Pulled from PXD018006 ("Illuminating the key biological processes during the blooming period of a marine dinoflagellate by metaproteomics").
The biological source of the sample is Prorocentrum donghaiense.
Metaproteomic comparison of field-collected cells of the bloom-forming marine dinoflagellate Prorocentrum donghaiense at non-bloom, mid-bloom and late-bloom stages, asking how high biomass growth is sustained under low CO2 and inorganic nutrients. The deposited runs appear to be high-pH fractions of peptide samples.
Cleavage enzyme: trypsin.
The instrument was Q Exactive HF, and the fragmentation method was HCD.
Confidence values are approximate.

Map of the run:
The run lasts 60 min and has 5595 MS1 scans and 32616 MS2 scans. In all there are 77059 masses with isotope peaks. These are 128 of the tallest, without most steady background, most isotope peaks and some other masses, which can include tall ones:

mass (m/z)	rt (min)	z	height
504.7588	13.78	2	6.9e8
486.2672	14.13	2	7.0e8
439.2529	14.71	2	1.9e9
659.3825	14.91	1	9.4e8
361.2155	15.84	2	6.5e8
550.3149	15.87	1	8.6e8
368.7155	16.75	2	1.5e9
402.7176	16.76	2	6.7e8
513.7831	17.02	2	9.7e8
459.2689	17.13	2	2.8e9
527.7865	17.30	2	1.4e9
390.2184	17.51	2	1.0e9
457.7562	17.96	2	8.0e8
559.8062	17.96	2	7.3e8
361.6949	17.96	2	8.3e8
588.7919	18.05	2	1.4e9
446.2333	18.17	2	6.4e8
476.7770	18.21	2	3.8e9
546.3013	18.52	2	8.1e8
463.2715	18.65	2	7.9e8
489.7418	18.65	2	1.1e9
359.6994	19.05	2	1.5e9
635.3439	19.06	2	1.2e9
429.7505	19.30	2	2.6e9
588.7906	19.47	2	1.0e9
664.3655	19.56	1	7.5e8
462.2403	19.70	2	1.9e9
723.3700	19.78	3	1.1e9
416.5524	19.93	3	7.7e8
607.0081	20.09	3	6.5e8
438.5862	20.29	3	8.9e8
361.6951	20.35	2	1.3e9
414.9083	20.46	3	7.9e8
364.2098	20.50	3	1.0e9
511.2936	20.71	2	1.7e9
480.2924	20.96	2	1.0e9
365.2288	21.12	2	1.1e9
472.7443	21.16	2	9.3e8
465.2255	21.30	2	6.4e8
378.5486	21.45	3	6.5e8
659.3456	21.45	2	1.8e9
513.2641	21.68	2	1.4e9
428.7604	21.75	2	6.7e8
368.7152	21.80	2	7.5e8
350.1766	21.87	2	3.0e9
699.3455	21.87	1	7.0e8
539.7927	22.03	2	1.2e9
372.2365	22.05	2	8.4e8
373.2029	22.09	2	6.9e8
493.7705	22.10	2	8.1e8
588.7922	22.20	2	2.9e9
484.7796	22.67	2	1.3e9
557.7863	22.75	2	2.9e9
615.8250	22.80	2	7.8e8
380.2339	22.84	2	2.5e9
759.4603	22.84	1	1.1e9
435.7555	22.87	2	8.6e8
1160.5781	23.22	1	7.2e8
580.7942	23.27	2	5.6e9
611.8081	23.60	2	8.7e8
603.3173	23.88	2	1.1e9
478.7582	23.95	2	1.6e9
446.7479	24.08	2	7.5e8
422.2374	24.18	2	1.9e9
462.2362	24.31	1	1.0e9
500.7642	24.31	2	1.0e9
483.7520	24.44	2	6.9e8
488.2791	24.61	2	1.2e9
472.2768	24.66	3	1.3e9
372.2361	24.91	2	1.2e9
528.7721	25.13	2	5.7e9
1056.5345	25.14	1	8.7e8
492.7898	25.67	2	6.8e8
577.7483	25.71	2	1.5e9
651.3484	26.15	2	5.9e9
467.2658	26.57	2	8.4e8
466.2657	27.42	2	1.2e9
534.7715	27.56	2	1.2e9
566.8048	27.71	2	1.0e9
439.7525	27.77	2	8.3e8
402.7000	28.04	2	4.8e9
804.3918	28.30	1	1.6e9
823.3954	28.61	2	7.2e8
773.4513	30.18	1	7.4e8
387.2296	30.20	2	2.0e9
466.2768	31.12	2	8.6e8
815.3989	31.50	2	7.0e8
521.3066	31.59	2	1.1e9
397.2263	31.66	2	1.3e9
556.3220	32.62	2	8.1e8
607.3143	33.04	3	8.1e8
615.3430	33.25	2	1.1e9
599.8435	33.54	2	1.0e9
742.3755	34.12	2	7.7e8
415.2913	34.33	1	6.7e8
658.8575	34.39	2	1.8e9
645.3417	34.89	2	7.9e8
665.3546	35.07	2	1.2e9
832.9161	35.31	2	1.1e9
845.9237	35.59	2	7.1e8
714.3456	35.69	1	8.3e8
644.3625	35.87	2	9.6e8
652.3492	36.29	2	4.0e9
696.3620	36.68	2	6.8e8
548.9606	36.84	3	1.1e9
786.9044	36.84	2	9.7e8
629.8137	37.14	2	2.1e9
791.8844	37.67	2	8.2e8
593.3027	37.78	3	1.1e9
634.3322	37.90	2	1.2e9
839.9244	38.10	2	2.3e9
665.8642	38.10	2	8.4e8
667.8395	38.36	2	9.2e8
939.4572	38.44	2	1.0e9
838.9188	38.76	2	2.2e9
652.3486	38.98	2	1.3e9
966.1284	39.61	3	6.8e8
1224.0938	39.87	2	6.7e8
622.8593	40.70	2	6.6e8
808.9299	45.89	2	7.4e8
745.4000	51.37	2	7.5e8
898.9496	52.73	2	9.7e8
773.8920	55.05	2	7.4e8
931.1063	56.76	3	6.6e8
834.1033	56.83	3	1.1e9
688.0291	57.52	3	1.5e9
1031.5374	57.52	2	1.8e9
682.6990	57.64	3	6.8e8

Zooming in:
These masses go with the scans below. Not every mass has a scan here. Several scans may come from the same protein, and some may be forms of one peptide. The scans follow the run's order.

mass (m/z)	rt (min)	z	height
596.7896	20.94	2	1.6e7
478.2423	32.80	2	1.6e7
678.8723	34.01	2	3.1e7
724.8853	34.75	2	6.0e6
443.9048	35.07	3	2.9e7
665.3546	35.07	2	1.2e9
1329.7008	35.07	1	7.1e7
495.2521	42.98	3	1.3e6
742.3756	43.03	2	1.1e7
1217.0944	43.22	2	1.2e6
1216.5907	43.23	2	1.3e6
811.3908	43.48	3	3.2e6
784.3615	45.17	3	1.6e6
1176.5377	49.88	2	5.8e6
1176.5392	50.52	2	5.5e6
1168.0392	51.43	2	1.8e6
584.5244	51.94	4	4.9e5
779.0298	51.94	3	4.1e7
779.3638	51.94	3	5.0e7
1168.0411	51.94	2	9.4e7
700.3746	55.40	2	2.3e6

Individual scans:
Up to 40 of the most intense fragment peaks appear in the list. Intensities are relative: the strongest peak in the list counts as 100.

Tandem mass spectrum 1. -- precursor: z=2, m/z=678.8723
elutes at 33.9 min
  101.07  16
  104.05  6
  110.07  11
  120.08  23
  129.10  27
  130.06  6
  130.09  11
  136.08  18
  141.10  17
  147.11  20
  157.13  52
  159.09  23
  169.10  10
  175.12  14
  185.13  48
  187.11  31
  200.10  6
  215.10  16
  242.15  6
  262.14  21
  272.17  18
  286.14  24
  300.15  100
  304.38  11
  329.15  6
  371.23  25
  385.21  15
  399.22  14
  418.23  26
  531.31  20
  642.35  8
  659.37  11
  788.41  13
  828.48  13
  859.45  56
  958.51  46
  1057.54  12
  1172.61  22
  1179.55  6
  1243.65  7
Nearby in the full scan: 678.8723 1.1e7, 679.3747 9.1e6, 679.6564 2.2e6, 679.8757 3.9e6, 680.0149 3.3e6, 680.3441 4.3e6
Interpretation: IADVVAEQLGVDK
Confidence: 99%
From: Acyl carrier protein (PCOR1329_LOCUS74367, A0ABN9X897, Prorocentrum cordatum)
Annotation: 101.07 = imm Q, 129.10 = y_1-H2O, 130.09 = y_1-NH3, 147.11 = y_1, 157.13 = a_2, 185.13 = b_2, 187.11 = internal DV-CO, 215.10 = internal DV, 242.15 = internal QL, 262.14 = y_2, 286.14 = internal ADV, 300.15 = b_3, 329.15 = internal AEQ, 371.23 = a_4, 385.21 = internal ADVV, 399.22 = b_4, 418.23 = y_4, 531.31 = y_5, 659.37 = y_6, 788.41 = y_7, 859.45 = y_8, 958.51 = y_9, 1172.61 = y_11, 1243.65 = y_12

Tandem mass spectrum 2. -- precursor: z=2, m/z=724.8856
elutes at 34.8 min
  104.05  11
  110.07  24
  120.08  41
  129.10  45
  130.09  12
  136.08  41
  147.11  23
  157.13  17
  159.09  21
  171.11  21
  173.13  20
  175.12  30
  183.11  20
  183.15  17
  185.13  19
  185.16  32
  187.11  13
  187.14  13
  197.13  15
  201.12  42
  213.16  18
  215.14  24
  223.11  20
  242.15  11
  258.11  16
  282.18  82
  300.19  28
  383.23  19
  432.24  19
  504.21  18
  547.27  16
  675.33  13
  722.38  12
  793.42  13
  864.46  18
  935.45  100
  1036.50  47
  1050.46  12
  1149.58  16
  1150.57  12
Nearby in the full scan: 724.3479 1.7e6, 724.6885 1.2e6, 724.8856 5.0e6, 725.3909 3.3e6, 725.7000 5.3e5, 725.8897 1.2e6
Interpretation: ISVITPYQDIGDK
Confidence: 99%
From: Transaldolase (PCOR1329_LOCUS48832, A0ABN9UJU1, Prorocentrum cordatum)
Annotation: 129.10 = y_1-H2O, 130.09 = y_1-NH3, 136.08 = imm Y, 147.11 = y_1, 171.11 = internal IG, 173.13 = a_2, 183.11 = b_2-H2O, 185.16 = internal VI-CO, 187.11 = internal SV, 187.14 = internal IT-CO, 197.13 = internal IT-H2O, 201.12 = b_2, 213.16 = internal VI, 215.14 = internal IT, 282.18 = b_3-H2O, 300.19 = b_3, 432.24 = y_4, 504.21 = internal PYQD, 547.27 = y_5, 675.33 = y_6, 935.45 = y_8, 1036.50 = y_9, 1149.58 = y_10

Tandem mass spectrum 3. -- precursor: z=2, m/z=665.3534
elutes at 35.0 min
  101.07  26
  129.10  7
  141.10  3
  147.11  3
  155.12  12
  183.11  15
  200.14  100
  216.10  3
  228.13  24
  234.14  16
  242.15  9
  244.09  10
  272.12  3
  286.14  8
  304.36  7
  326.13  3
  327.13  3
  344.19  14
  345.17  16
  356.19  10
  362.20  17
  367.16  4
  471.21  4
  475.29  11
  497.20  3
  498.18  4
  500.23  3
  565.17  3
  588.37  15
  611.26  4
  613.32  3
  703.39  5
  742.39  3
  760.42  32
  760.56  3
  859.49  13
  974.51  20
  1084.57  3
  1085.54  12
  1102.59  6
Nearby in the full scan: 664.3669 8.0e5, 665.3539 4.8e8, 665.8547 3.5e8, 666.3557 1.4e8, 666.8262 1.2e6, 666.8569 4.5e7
Interpretation: NLQDVGDLIQSK
Confidence: 99%
From: Acyl carrier protein (PCOR1329_LOCUS74367, A0ABN9X897, Prorocentrum cordatum)
Annotation: 101.07 = imm Q, 129.10 = y_1-H2O, 147.11 = y_1, 200.14 = a_2, 216.10 = internal QS, 228.13 = b_2, 234.14 = y_2, 242.15 = internal LQ, 244.09 = internal QD, 272.12 = internal DVG, 286.14 = internal GDL, 344.19 = y_3-H2O, 345.17 = y_3-NH3, 356.19 = b_3, 362.20 = y_3, 471.21 = b_4, 475.29 = y_4, 588.37 = y_5, 703.39 = y_6, 760.42 = y_7, 859.49 = y_8, 974.51 = y_9, 1084.57 = y_10-H2O, 1085.54 = y_10-NH3

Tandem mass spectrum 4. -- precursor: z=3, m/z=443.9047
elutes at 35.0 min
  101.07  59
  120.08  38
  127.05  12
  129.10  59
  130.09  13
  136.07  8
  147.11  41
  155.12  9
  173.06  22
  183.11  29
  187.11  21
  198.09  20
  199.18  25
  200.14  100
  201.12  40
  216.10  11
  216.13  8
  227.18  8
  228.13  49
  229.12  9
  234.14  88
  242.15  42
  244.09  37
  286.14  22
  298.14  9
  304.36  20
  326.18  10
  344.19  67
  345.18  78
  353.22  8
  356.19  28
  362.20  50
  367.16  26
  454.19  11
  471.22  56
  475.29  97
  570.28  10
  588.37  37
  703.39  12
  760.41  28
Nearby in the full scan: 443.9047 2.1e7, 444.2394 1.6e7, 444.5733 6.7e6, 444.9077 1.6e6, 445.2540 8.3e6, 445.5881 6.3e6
The same neutral mass as scan 3, at another charge and at about the same time. The peaks in common include scan 3's b_4, y_1, y_2, y_3, y_4, y_5, y_6 and y_7.
Interpretation: NLQDVGDLIQSK
Confidence: 99%
From: Acyl carrier protein (PCOR1329_LOCUS74367, A0ABN9X897, Prorocentrum cordatum)
Annotation: 101.07 = imm Q, 129.10 = y_1-H2O, 130.09 = y_1-NH3, 147.11 = y_1, 173.06 = internal GD, 198.09 = internal QS-H2O, 199.18 = internal LI-CO, 200.14 = a_2, 201.12 = internal DL-CO, 216.10 = internal QS, 216.13 = y_2-H2O, 227.18 = internal LI, 228.13 = b_2, 229.12 = internal DL, 234.14 = y_2, 242.15 = internal LQ, 244.09 = internal QD, 286.14 = internal GDL, 344.19 = y_3-H2O, 345.18 = y_3-NH3, 356.19 = b_3, 362.20 = y_3, 454.19 = b_4-NH3, 471.22 = b_4, 475.29 = y_4, 570.28 = b_5, 588.37 = y_5, 703.39 = y_6, 760.41 = y_7

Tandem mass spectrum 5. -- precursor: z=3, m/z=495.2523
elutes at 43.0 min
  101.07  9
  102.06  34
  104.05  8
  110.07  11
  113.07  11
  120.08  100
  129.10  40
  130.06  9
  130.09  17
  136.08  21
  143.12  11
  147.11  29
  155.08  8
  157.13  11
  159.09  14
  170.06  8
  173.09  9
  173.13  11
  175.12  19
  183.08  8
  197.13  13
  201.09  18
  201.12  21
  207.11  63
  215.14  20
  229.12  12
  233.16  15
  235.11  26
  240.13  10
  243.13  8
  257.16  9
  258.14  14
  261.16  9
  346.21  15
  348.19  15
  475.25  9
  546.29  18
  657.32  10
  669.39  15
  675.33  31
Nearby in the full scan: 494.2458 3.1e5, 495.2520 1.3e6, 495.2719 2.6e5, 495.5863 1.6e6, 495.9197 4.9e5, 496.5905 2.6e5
Interpretation: not identified

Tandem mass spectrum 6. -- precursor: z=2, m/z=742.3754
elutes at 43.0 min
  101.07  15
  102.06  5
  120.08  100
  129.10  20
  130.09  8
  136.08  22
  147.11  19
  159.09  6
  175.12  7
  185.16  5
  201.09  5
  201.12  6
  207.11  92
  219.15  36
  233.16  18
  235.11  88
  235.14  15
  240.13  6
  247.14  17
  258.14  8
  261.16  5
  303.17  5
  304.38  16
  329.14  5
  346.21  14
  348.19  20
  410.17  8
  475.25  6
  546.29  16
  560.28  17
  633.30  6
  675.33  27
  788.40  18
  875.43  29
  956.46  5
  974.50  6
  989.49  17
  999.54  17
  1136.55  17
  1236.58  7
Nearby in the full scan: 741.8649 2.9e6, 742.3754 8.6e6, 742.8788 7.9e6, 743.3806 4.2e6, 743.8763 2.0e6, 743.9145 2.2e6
Interpretation: unknown

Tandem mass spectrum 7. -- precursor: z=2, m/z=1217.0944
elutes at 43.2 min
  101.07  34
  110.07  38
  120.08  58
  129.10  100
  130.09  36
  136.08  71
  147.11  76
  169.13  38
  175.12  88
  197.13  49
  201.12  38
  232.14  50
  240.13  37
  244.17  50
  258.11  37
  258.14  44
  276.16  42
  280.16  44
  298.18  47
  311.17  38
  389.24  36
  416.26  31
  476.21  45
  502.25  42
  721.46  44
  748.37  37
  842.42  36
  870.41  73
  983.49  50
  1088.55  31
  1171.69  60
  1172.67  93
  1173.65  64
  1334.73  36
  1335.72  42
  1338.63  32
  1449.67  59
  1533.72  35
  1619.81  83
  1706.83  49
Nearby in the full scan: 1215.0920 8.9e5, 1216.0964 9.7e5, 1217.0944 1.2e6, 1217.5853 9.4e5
Interpretation: FAQEVSAHLGGPFDEVNNMIEK isolated at M+1
Confidence: 90%
From: Uncharacterized protein (PCOR1329_LOCUS15023, A0ABN9QXG9, Prorocentrum cordatum)
Annotation: 101.07 = imm Q, 110.07 = imm H, 120.08 = imm F, 129.10 = y_1-H2O, 130.09 = y_1-NH3, 147.11 = y_1, 258.14 = y_2-H2O, 276.16 = y_2, 389.24 = y_3, 476.21 = b_4, 748.37 = y_6, 842.42 = a_8, 870.41 = b_8, 983.49 = b_9, 1449.67 = y_13

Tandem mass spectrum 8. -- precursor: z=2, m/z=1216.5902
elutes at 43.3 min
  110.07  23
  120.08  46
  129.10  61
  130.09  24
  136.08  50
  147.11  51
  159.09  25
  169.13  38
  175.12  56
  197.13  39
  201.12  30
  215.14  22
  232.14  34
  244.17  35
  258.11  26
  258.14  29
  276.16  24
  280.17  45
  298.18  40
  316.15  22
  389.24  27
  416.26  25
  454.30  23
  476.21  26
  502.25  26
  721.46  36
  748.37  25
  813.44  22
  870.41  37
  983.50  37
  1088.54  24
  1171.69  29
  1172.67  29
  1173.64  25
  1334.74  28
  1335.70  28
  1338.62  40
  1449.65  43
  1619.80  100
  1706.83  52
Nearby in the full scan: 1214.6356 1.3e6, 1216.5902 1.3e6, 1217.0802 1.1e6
Interpretation: FAQEVSAHLGGPFDEVNNMIEK
Confidence: 90%
From: Uncharacterized protein (PCOR1329_LOCUS15023, A0ABN9QXG9, Prorocentrum cordatum)
Annotation: 110.07 = imm H, 120.08 = imm F, 129.10 = y_1-H2O, 130.09 = y_1-NH3, 147.11 = y_1, 258.14 = y_2-H2O, 276.16 = y_2, 316.15 = internal EVS, 389.24 = y_3, 476.21 = b_4, 748.37 = y_6, 870.41 = b_8, 983.50 = b_9, 1449.65 = y_13

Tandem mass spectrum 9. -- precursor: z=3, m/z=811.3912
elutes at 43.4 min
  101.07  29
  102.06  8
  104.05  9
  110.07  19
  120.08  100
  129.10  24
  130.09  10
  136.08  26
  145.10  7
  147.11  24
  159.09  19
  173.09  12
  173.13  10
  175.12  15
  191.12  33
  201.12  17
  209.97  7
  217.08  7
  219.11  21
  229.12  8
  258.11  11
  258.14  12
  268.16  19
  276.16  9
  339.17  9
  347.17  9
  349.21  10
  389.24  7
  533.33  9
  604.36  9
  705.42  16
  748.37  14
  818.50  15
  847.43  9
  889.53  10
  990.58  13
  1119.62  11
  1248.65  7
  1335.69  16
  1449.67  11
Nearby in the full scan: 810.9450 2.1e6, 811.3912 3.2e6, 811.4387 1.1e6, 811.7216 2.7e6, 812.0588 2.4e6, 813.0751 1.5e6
Same neutral mass as scan 8, in a different charge state and at about the same time. The peaks in common include scan 8's y_1, y_2, y_3, y_6 and y_13.
Interpretation: FAQEVSAHLGGPFDEVNNMIEK
Confidence: 90%
From: Uncharacterized protein (PCOR1329_LOCUS15023, A0ABN9QXG9, Prorocentrum cordatum)
Annotation: 101.07 = imm Q, 102.06 = imm E, 104.05 = imm M, 110.07 = imm H, 120.08 = imm F, 129.10 = y_1-H2O, 130.09 = y_1-NH3, 147.11 = y_1, 191.12 = a_2, 201.12 = internal EV-CO, 219.11 = b_2, 229.12 = internal EV, 258.11 = internal QE, 276.16 = y_2, 347.17 = b_3, 389.24 = y_3, 748.37 = y_6, 847.43 = y_7, 1449.67 = y_13

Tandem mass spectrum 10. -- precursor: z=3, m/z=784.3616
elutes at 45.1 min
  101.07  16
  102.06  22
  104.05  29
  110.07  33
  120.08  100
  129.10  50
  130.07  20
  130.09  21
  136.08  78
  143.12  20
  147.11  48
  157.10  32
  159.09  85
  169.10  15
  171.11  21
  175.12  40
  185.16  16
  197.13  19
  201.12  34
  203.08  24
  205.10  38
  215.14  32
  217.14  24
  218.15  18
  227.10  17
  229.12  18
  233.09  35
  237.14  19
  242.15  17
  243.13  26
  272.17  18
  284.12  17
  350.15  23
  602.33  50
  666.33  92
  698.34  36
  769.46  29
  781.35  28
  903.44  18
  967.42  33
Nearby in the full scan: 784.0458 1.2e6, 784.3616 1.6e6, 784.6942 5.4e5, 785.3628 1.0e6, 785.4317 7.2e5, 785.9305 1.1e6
Interpretation: TMVGAGPEINDGEIWDPM(+15.99)GFAK
Confidence: 90%
From: Uncharacterized protein (PCOR1329_LOCUS17712, A0ABN9R597, Prorocentrum cordatum)
Annotation: 102.06 = imm E, 104.05 = imm M, 120.08 = imm F, 129.10 = y_1-H2O, 130.09 = y_1-NH3, 147.11 = y_1, 157.10 = internal VG, 159.09 = imm W, 201.12 = y_2-NH3, 205.10 = a_2, 215.14 = internal EI-CO, 218.15 = y_2, 227.10 = internal PE, 233.09 = b_2, 243.13 = internal EI, 284.12 = internal GPE, 602.33 = y_6-CH4SO, 666.33 = y_6, 781.35 = y_7, 903.44 = y_8-CH4SO, 967.42 = y_8

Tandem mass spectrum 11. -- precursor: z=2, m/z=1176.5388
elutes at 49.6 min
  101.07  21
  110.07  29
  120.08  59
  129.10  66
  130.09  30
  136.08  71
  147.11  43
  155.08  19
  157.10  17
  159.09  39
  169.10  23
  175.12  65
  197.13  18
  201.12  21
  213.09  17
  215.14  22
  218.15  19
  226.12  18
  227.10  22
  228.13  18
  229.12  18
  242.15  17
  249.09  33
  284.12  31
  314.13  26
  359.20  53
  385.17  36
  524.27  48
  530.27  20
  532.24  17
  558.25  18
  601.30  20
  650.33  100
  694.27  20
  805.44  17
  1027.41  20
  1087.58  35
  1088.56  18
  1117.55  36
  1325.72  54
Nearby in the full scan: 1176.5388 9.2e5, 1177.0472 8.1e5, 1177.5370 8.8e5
Interpretation: TM(+15.99)VGAGPEINDGEIWDPMGFAK isolated at M+1
Confidence: 45%
From: Uncharacterized protein (PCOR1329_LOCUS17712, A0ABN9R597, Prorocentrum cordatum), if the peptide is right
Annotation: 120.08 = imm F, 129.10 = y_1-H2O, 130.09 = y_1-NH3, 147.11 = y_1, 159.09 = imm W, 201.12 = y_2-NH3, 218.15 = y_2, 226.12 = internal AGP, 228.13 = internal VGA, 249.09 = b_2, 284.12 = internal GPE, 650.33 = y_6

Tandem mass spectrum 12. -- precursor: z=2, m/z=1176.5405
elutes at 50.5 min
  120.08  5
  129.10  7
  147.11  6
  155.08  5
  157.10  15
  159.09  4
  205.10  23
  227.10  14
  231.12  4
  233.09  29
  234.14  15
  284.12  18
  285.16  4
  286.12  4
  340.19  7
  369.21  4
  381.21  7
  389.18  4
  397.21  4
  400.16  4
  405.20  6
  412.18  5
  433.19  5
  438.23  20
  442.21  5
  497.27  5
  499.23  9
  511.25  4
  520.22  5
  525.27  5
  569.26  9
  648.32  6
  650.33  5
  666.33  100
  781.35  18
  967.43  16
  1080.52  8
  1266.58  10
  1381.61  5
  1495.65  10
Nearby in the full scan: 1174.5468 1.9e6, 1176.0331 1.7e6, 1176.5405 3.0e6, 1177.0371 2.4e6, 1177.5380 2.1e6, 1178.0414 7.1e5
Interpretation: TMVGAGPEINDGEIWDPM(+15.99)GFAK isolated at M+1
Confidence: 95%
From: Uncharacterized protein (PCOR1329_LOCUS17712, A0ABN9R597, Prorocentrum cordatum)
Annotation: 120.08 = imm F, 129.10 = y_1-H2O, 147.11 = y_1, 155.08 = internal GP, 157.10 = internal VG, 159.09 = imm W, 205.10 = a_2, 227.10 = internal PE, 231.12 = internal MV, 233.09 = b_2, 284.12 = internal GPE, 285.16 = internal VGAG, 340.19 = internal PEI, 389.18 = b_4, 397.21 = internal GPEI, 442.21 = b_5-H2O, 499.23 = b_6-H2O, 520.22 = internal PM(+15.99)GFA, 666.33 = y_6, 781.35 = y_7, 967.43 = y_8, 1080.52 = y_9, 1266.58 = y_11, 1381.61 = y_12, 1495.65 = y_13

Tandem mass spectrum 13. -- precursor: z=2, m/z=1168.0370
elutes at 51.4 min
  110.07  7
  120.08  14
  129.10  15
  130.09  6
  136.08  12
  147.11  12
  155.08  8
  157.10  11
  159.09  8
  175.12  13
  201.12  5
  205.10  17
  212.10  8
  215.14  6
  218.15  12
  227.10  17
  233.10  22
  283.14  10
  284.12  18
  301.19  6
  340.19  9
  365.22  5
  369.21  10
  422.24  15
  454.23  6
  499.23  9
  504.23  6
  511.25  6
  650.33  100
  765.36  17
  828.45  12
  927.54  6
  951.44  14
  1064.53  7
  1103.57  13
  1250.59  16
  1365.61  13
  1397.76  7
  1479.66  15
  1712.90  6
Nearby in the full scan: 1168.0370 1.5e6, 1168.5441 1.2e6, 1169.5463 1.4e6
Against scan 10, this peptide measures about 16.00 Da lighter. The peaks in common include scan 10's b_2, y_1 and y_2. Moved by the same mass: that scan's y_6 to 650.33, y_7 to 765.36, y_8 to 951.44.
Interpretation: TMVGAGPEINDGEIWDPMGFAK
Confidence: 99%
From: Uncharacterized protein (PCOR1329_LOCUS17712, A0ABN9R597, Prorocentrum cordatum)
Annotation: 120.08 = imm F, 129.10 = y_1-H2O, 130.09 = y_1-NH3, 147.11 = y_1, 155.08 = internal GP, 157.10 = internal VG, 159.09 = imm W, 201.12 = y_2-NH3, 205.10 = a_2, 218.15 = y_2, 227.10 = internal PE, 233.10 = b_2, 283.14 = internal GAGP, 284.12 = internal GPE, 340.19 = internal PEI, 365.22 = y_3, 422.24 = y_4, 454.23 = internal PEIN, 499.23 = b_6-H2O, 504.23 = internal PMGFA, 650.33 = y_6, 765.36 = y_7, 951.44 = y_8, 1064.53 = y_9, 1250.59 = y_11, 1365.61 = y_12, 1479.66 = y_13

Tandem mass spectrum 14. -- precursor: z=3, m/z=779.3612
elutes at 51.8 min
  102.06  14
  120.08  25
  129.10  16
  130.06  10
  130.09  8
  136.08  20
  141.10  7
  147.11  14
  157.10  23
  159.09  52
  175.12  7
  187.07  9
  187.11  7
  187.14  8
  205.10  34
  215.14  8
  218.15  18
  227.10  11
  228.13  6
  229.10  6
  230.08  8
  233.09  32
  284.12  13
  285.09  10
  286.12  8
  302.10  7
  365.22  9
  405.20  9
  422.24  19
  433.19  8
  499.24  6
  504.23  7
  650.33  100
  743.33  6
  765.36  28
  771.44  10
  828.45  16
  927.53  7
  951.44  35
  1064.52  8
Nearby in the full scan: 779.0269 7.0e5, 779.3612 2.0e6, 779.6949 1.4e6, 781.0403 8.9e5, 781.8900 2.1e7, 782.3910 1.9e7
Interpretation: TMVGAGPEINDGEIWDPMGFAK isolated at M+1
Confidence: 75%
Not ruled out: TMVGAGPEIN(+0.98)DGEIWDPMGFAK, 10%
Deamidation and a 13C precursor both add about 1 Da.
From: Uncharacterized protein (PCOR1329_LOCUS17712, A0ABN9R597, Prorocentrum cordatum)
Annotation, taking the likeliest candidate: 102.06 = imm E, 120.08 = imm F, 129.10 = y_1-H2O, 130.09 = y_1-NH3, 147.11 = y_1, 157.10 = internal VG, 159.09 = imm W, 187.07 = internal GE, 205.10 = a_2, 218.15 = y_2, 227.10 = internal PE, 228.13 = internal IN, 229.10 = internal PM, 230.08 = internal ND, 233.09 = b_2, 284.12 = internal GPE, 286.12 = internal PMG, 365.22 = y_3, 422.24 = y_4, 433.19 = internal PMGF, 499.24 = b_6-H2O, 504.23 = internal PMGFA, 650.33 = y_6, 743.33 = b_8, 765.36 = y_7, 951.44 = y_8, 1064.52 = y_9

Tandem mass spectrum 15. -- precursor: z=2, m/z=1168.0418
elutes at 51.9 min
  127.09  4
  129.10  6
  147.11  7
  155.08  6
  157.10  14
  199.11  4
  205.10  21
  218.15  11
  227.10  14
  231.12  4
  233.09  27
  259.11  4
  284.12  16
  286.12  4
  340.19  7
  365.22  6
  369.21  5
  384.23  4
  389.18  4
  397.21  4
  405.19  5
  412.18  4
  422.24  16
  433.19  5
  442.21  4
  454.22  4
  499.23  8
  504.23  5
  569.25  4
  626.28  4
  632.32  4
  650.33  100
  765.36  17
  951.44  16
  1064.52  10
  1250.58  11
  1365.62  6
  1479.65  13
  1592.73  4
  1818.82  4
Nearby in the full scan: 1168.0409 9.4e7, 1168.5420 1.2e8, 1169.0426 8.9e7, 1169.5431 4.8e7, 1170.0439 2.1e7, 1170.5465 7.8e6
Same precursor as scan 13. Shared peaks include that scan's y_4, y_6, y_7, y_8, y_9, y_11, y_12 and y_13.
Interpretation: TMVGAGPEINDGEIWDPMGFAK
Confidence: 99%
From: Uncharacterized protein (PCOR1329_LOCUS17712, A0ABN9R597, Prorocentrum cordatum)
Annotation: 127.09 = internal GP-CO, 129.10 = y_1-H2O, 147.11 = y_1, 155.08 = internal GP, 157.10 = internal VG, 199.11 = internal PE-CO, 205.10 = a_2, 218.15 = y_2, 227.10 = internal PE, 231.12 = internal MV, 233.09 = b_2, 284.12 = internal GPE, 286.12 = internal PMG, 340.19 = internal PEI, 365.22 = y_3, 389.18 = b_4, 397.21 = internal GPEI, 422.24 = y_4, 433.19 = internal PMGF, 442.21 = b_5-H2O, 499.23 = b_6-H2O, 504.23 = internal PMGFA, 569.25 = internal PEIND, 626.28 = internal PEINDG, 650.33 = y_6, 765.36 = y_7, 951.44 = y_8, 1064.52 = y_9, 1250.58 = y_11, 1365.62 = y_12, 1479.65 = y_13, 1592.73 = y_14, 1818.82 = y_16

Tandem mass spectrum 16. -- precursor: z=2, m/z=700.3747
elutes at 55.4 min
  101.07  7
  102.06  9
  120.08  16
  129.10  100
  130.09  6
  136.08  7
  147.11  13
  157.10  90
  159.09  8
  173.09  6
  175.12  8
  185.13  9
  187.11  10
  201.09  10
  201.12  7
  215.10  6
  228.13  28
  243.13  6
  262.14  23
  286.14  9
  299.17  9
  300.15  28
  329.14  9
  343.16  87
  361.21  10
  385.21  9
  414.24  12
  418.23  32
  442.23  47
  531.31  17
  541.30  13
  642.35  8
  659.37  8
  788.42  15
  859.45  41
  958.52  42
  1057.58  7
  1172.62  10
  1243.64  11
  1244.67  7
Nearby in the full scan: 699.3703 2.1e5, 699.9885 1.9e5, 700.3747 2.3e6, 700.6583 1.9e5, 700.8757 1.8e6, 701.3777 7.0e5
Relative to scan 1, this peptide measures about 43.00 Da heavier. The peaks in common include that scan's y_4, y_5, y_6, y_7, y_8, y_9, y_11 and y_12. Moved by the same mass: that scan's b_2 to 228.13, b_3 to 343.16, b_4 to 442.23.
Interpretation: (+43.01)-IADVVAEQLGVDK
Confidence: 90%
From: Acyl carrier protein (PCOR1329_LOCUS74367, A0ABN9X897, Prorocentrum cordatum)
Annotation: 101.07 = imm Q, 102.06 = imm E, 129.10 = a_1, 130.09 = y_1-NH3, 147.11 = y_1, 157.10 = b_1, 173.09 = internal AE-CO, 187.11 = internal DV-CO, 201.09 = internal AE, 215.10 = internal DV, 228.13 = b_2, 262.14 = y_2, 286.14 = internal ADV, 299.17 = internal QLG, 300.15 = internal VAE, 329.14 = internal AEQ, 343.16 = b_3, 361.21 = y_3, 385.21 = internal ADVV, 414.24 = a_4, 418.23 = y_4, 442.23 = b_4, 531.31 = y_5, 541.30 = b_5, 642.35 = y_6-NH3, 659.37 = y_6, 788.42 = y_7, 859.45 = y_8, 958.52 = y_9, 1057.58 = y_10, 1172.62 = y_11, 1243.64 = y_12

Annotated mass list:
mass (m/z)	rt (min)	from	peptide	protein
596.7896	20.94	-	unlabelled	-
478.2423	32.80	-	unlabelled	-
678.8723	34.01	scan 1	IADVVAEQLGVDK	Acyl carrier protein (A0ABN9X897)
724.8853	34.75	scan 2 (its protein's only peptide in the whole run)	ISVITPYQDIGDK	Transaldolase (A0ABN9UJU1) (rests on one peptide)
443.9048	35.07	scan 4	NLQDVGDLIQSK	Acyl carrier protein (A0ABN9X897)
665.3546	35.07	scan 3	NLQDVGDLIQSK	Acyl carrier protein (A0ABN9X897)
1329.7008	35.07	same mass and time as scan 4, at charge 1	NLQDVGDLIQSK	Acyl carrier protein (A0ABN9X897)
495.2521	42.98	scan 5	unlabelled	-
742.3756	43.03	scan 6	unlabelled	-
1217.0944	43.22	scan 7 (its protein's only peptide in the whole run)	FAQEVSAHLGGPFDEVNNMIEK isolated at M+1	Uncharacterized protein (A0ABN9QXG9) (rests on one peptide)
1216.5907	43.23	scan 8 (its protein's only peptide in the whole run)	FAQEVSAHLGGPFDEVNNMIEK	Uncharacterized protein (A0ABN9QXG9) (rests on one peptide)
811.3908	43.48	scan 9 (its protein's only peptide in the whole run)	FAQEVSAHLGGPFDEVNNMIEK	Uncharacterized protein (A0ABN9QXG9) (rests on one peptide)
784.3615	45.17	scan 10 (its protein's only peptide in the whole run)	TMVGAGPEINDGEIWDPM(+15.99)GFAK	Uncharacterized protein (A0ABN9R597) (rests on one peptide)
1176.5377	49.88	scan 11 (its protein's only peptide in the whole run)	TM(+15.99)VGAGPEINDGEIWDPMGFAK isolated at M+1 (only a guess)	Uncharacterized protein (A0ABN9R597), if the peptide is right (rests on one peptide)
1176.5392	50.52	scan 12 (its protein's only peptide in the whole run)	TMVGAGPEINDGEIWDPM(+15.99)GFAK isolated at M+1	Uncharacterized protein (A0ABN9R597) (rests on one peptide)
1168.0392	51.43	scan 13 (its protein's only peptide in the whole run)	TMVGAGPEINDGEIWDPMGFAK	Uncharacterized protein (A0ABN9R597) (rests on one peptide)
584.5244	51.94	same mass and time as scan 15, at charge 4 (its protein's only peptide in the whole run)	TMVGAGPEINDGEIWDPMGFAK	Uncharacterized protein (A0ABN9R597) (rests on one peptide)
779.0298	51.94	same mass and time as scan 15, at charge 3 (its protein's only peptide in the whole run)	TMVGAGPEINDGEIWDPMGFAK	Uncharacterized protein (A0ABN9R597) (rests on one peptide)
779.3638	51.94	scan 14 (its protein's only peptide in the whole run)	TMVGAGPEINDGEIWDPMGFAK isolated at M+1 (uncertain)	Uncharacterized protein (A0ABN9R597) (rests on one peptide)
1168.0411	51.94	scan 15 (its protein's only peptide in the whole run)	TMVGAGPEINDGEIWDPMGFAK	Uncharacterized protein (A0ABN9R597) (rests on one peptide)
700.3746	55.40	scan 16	(+43.01)-IADVVAEQLGVDK	Acyl carrier protein (A0ABN9X897)

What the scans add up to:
- Scans 1, 3, 4 and 16: 2 peptides of Acyl carrier protein (PCOR1329_LOCUS74367, A0ABN9X897, Prorocentrum cordatum). These scans cover residues 107-119 and 163-174 of its 175 residues.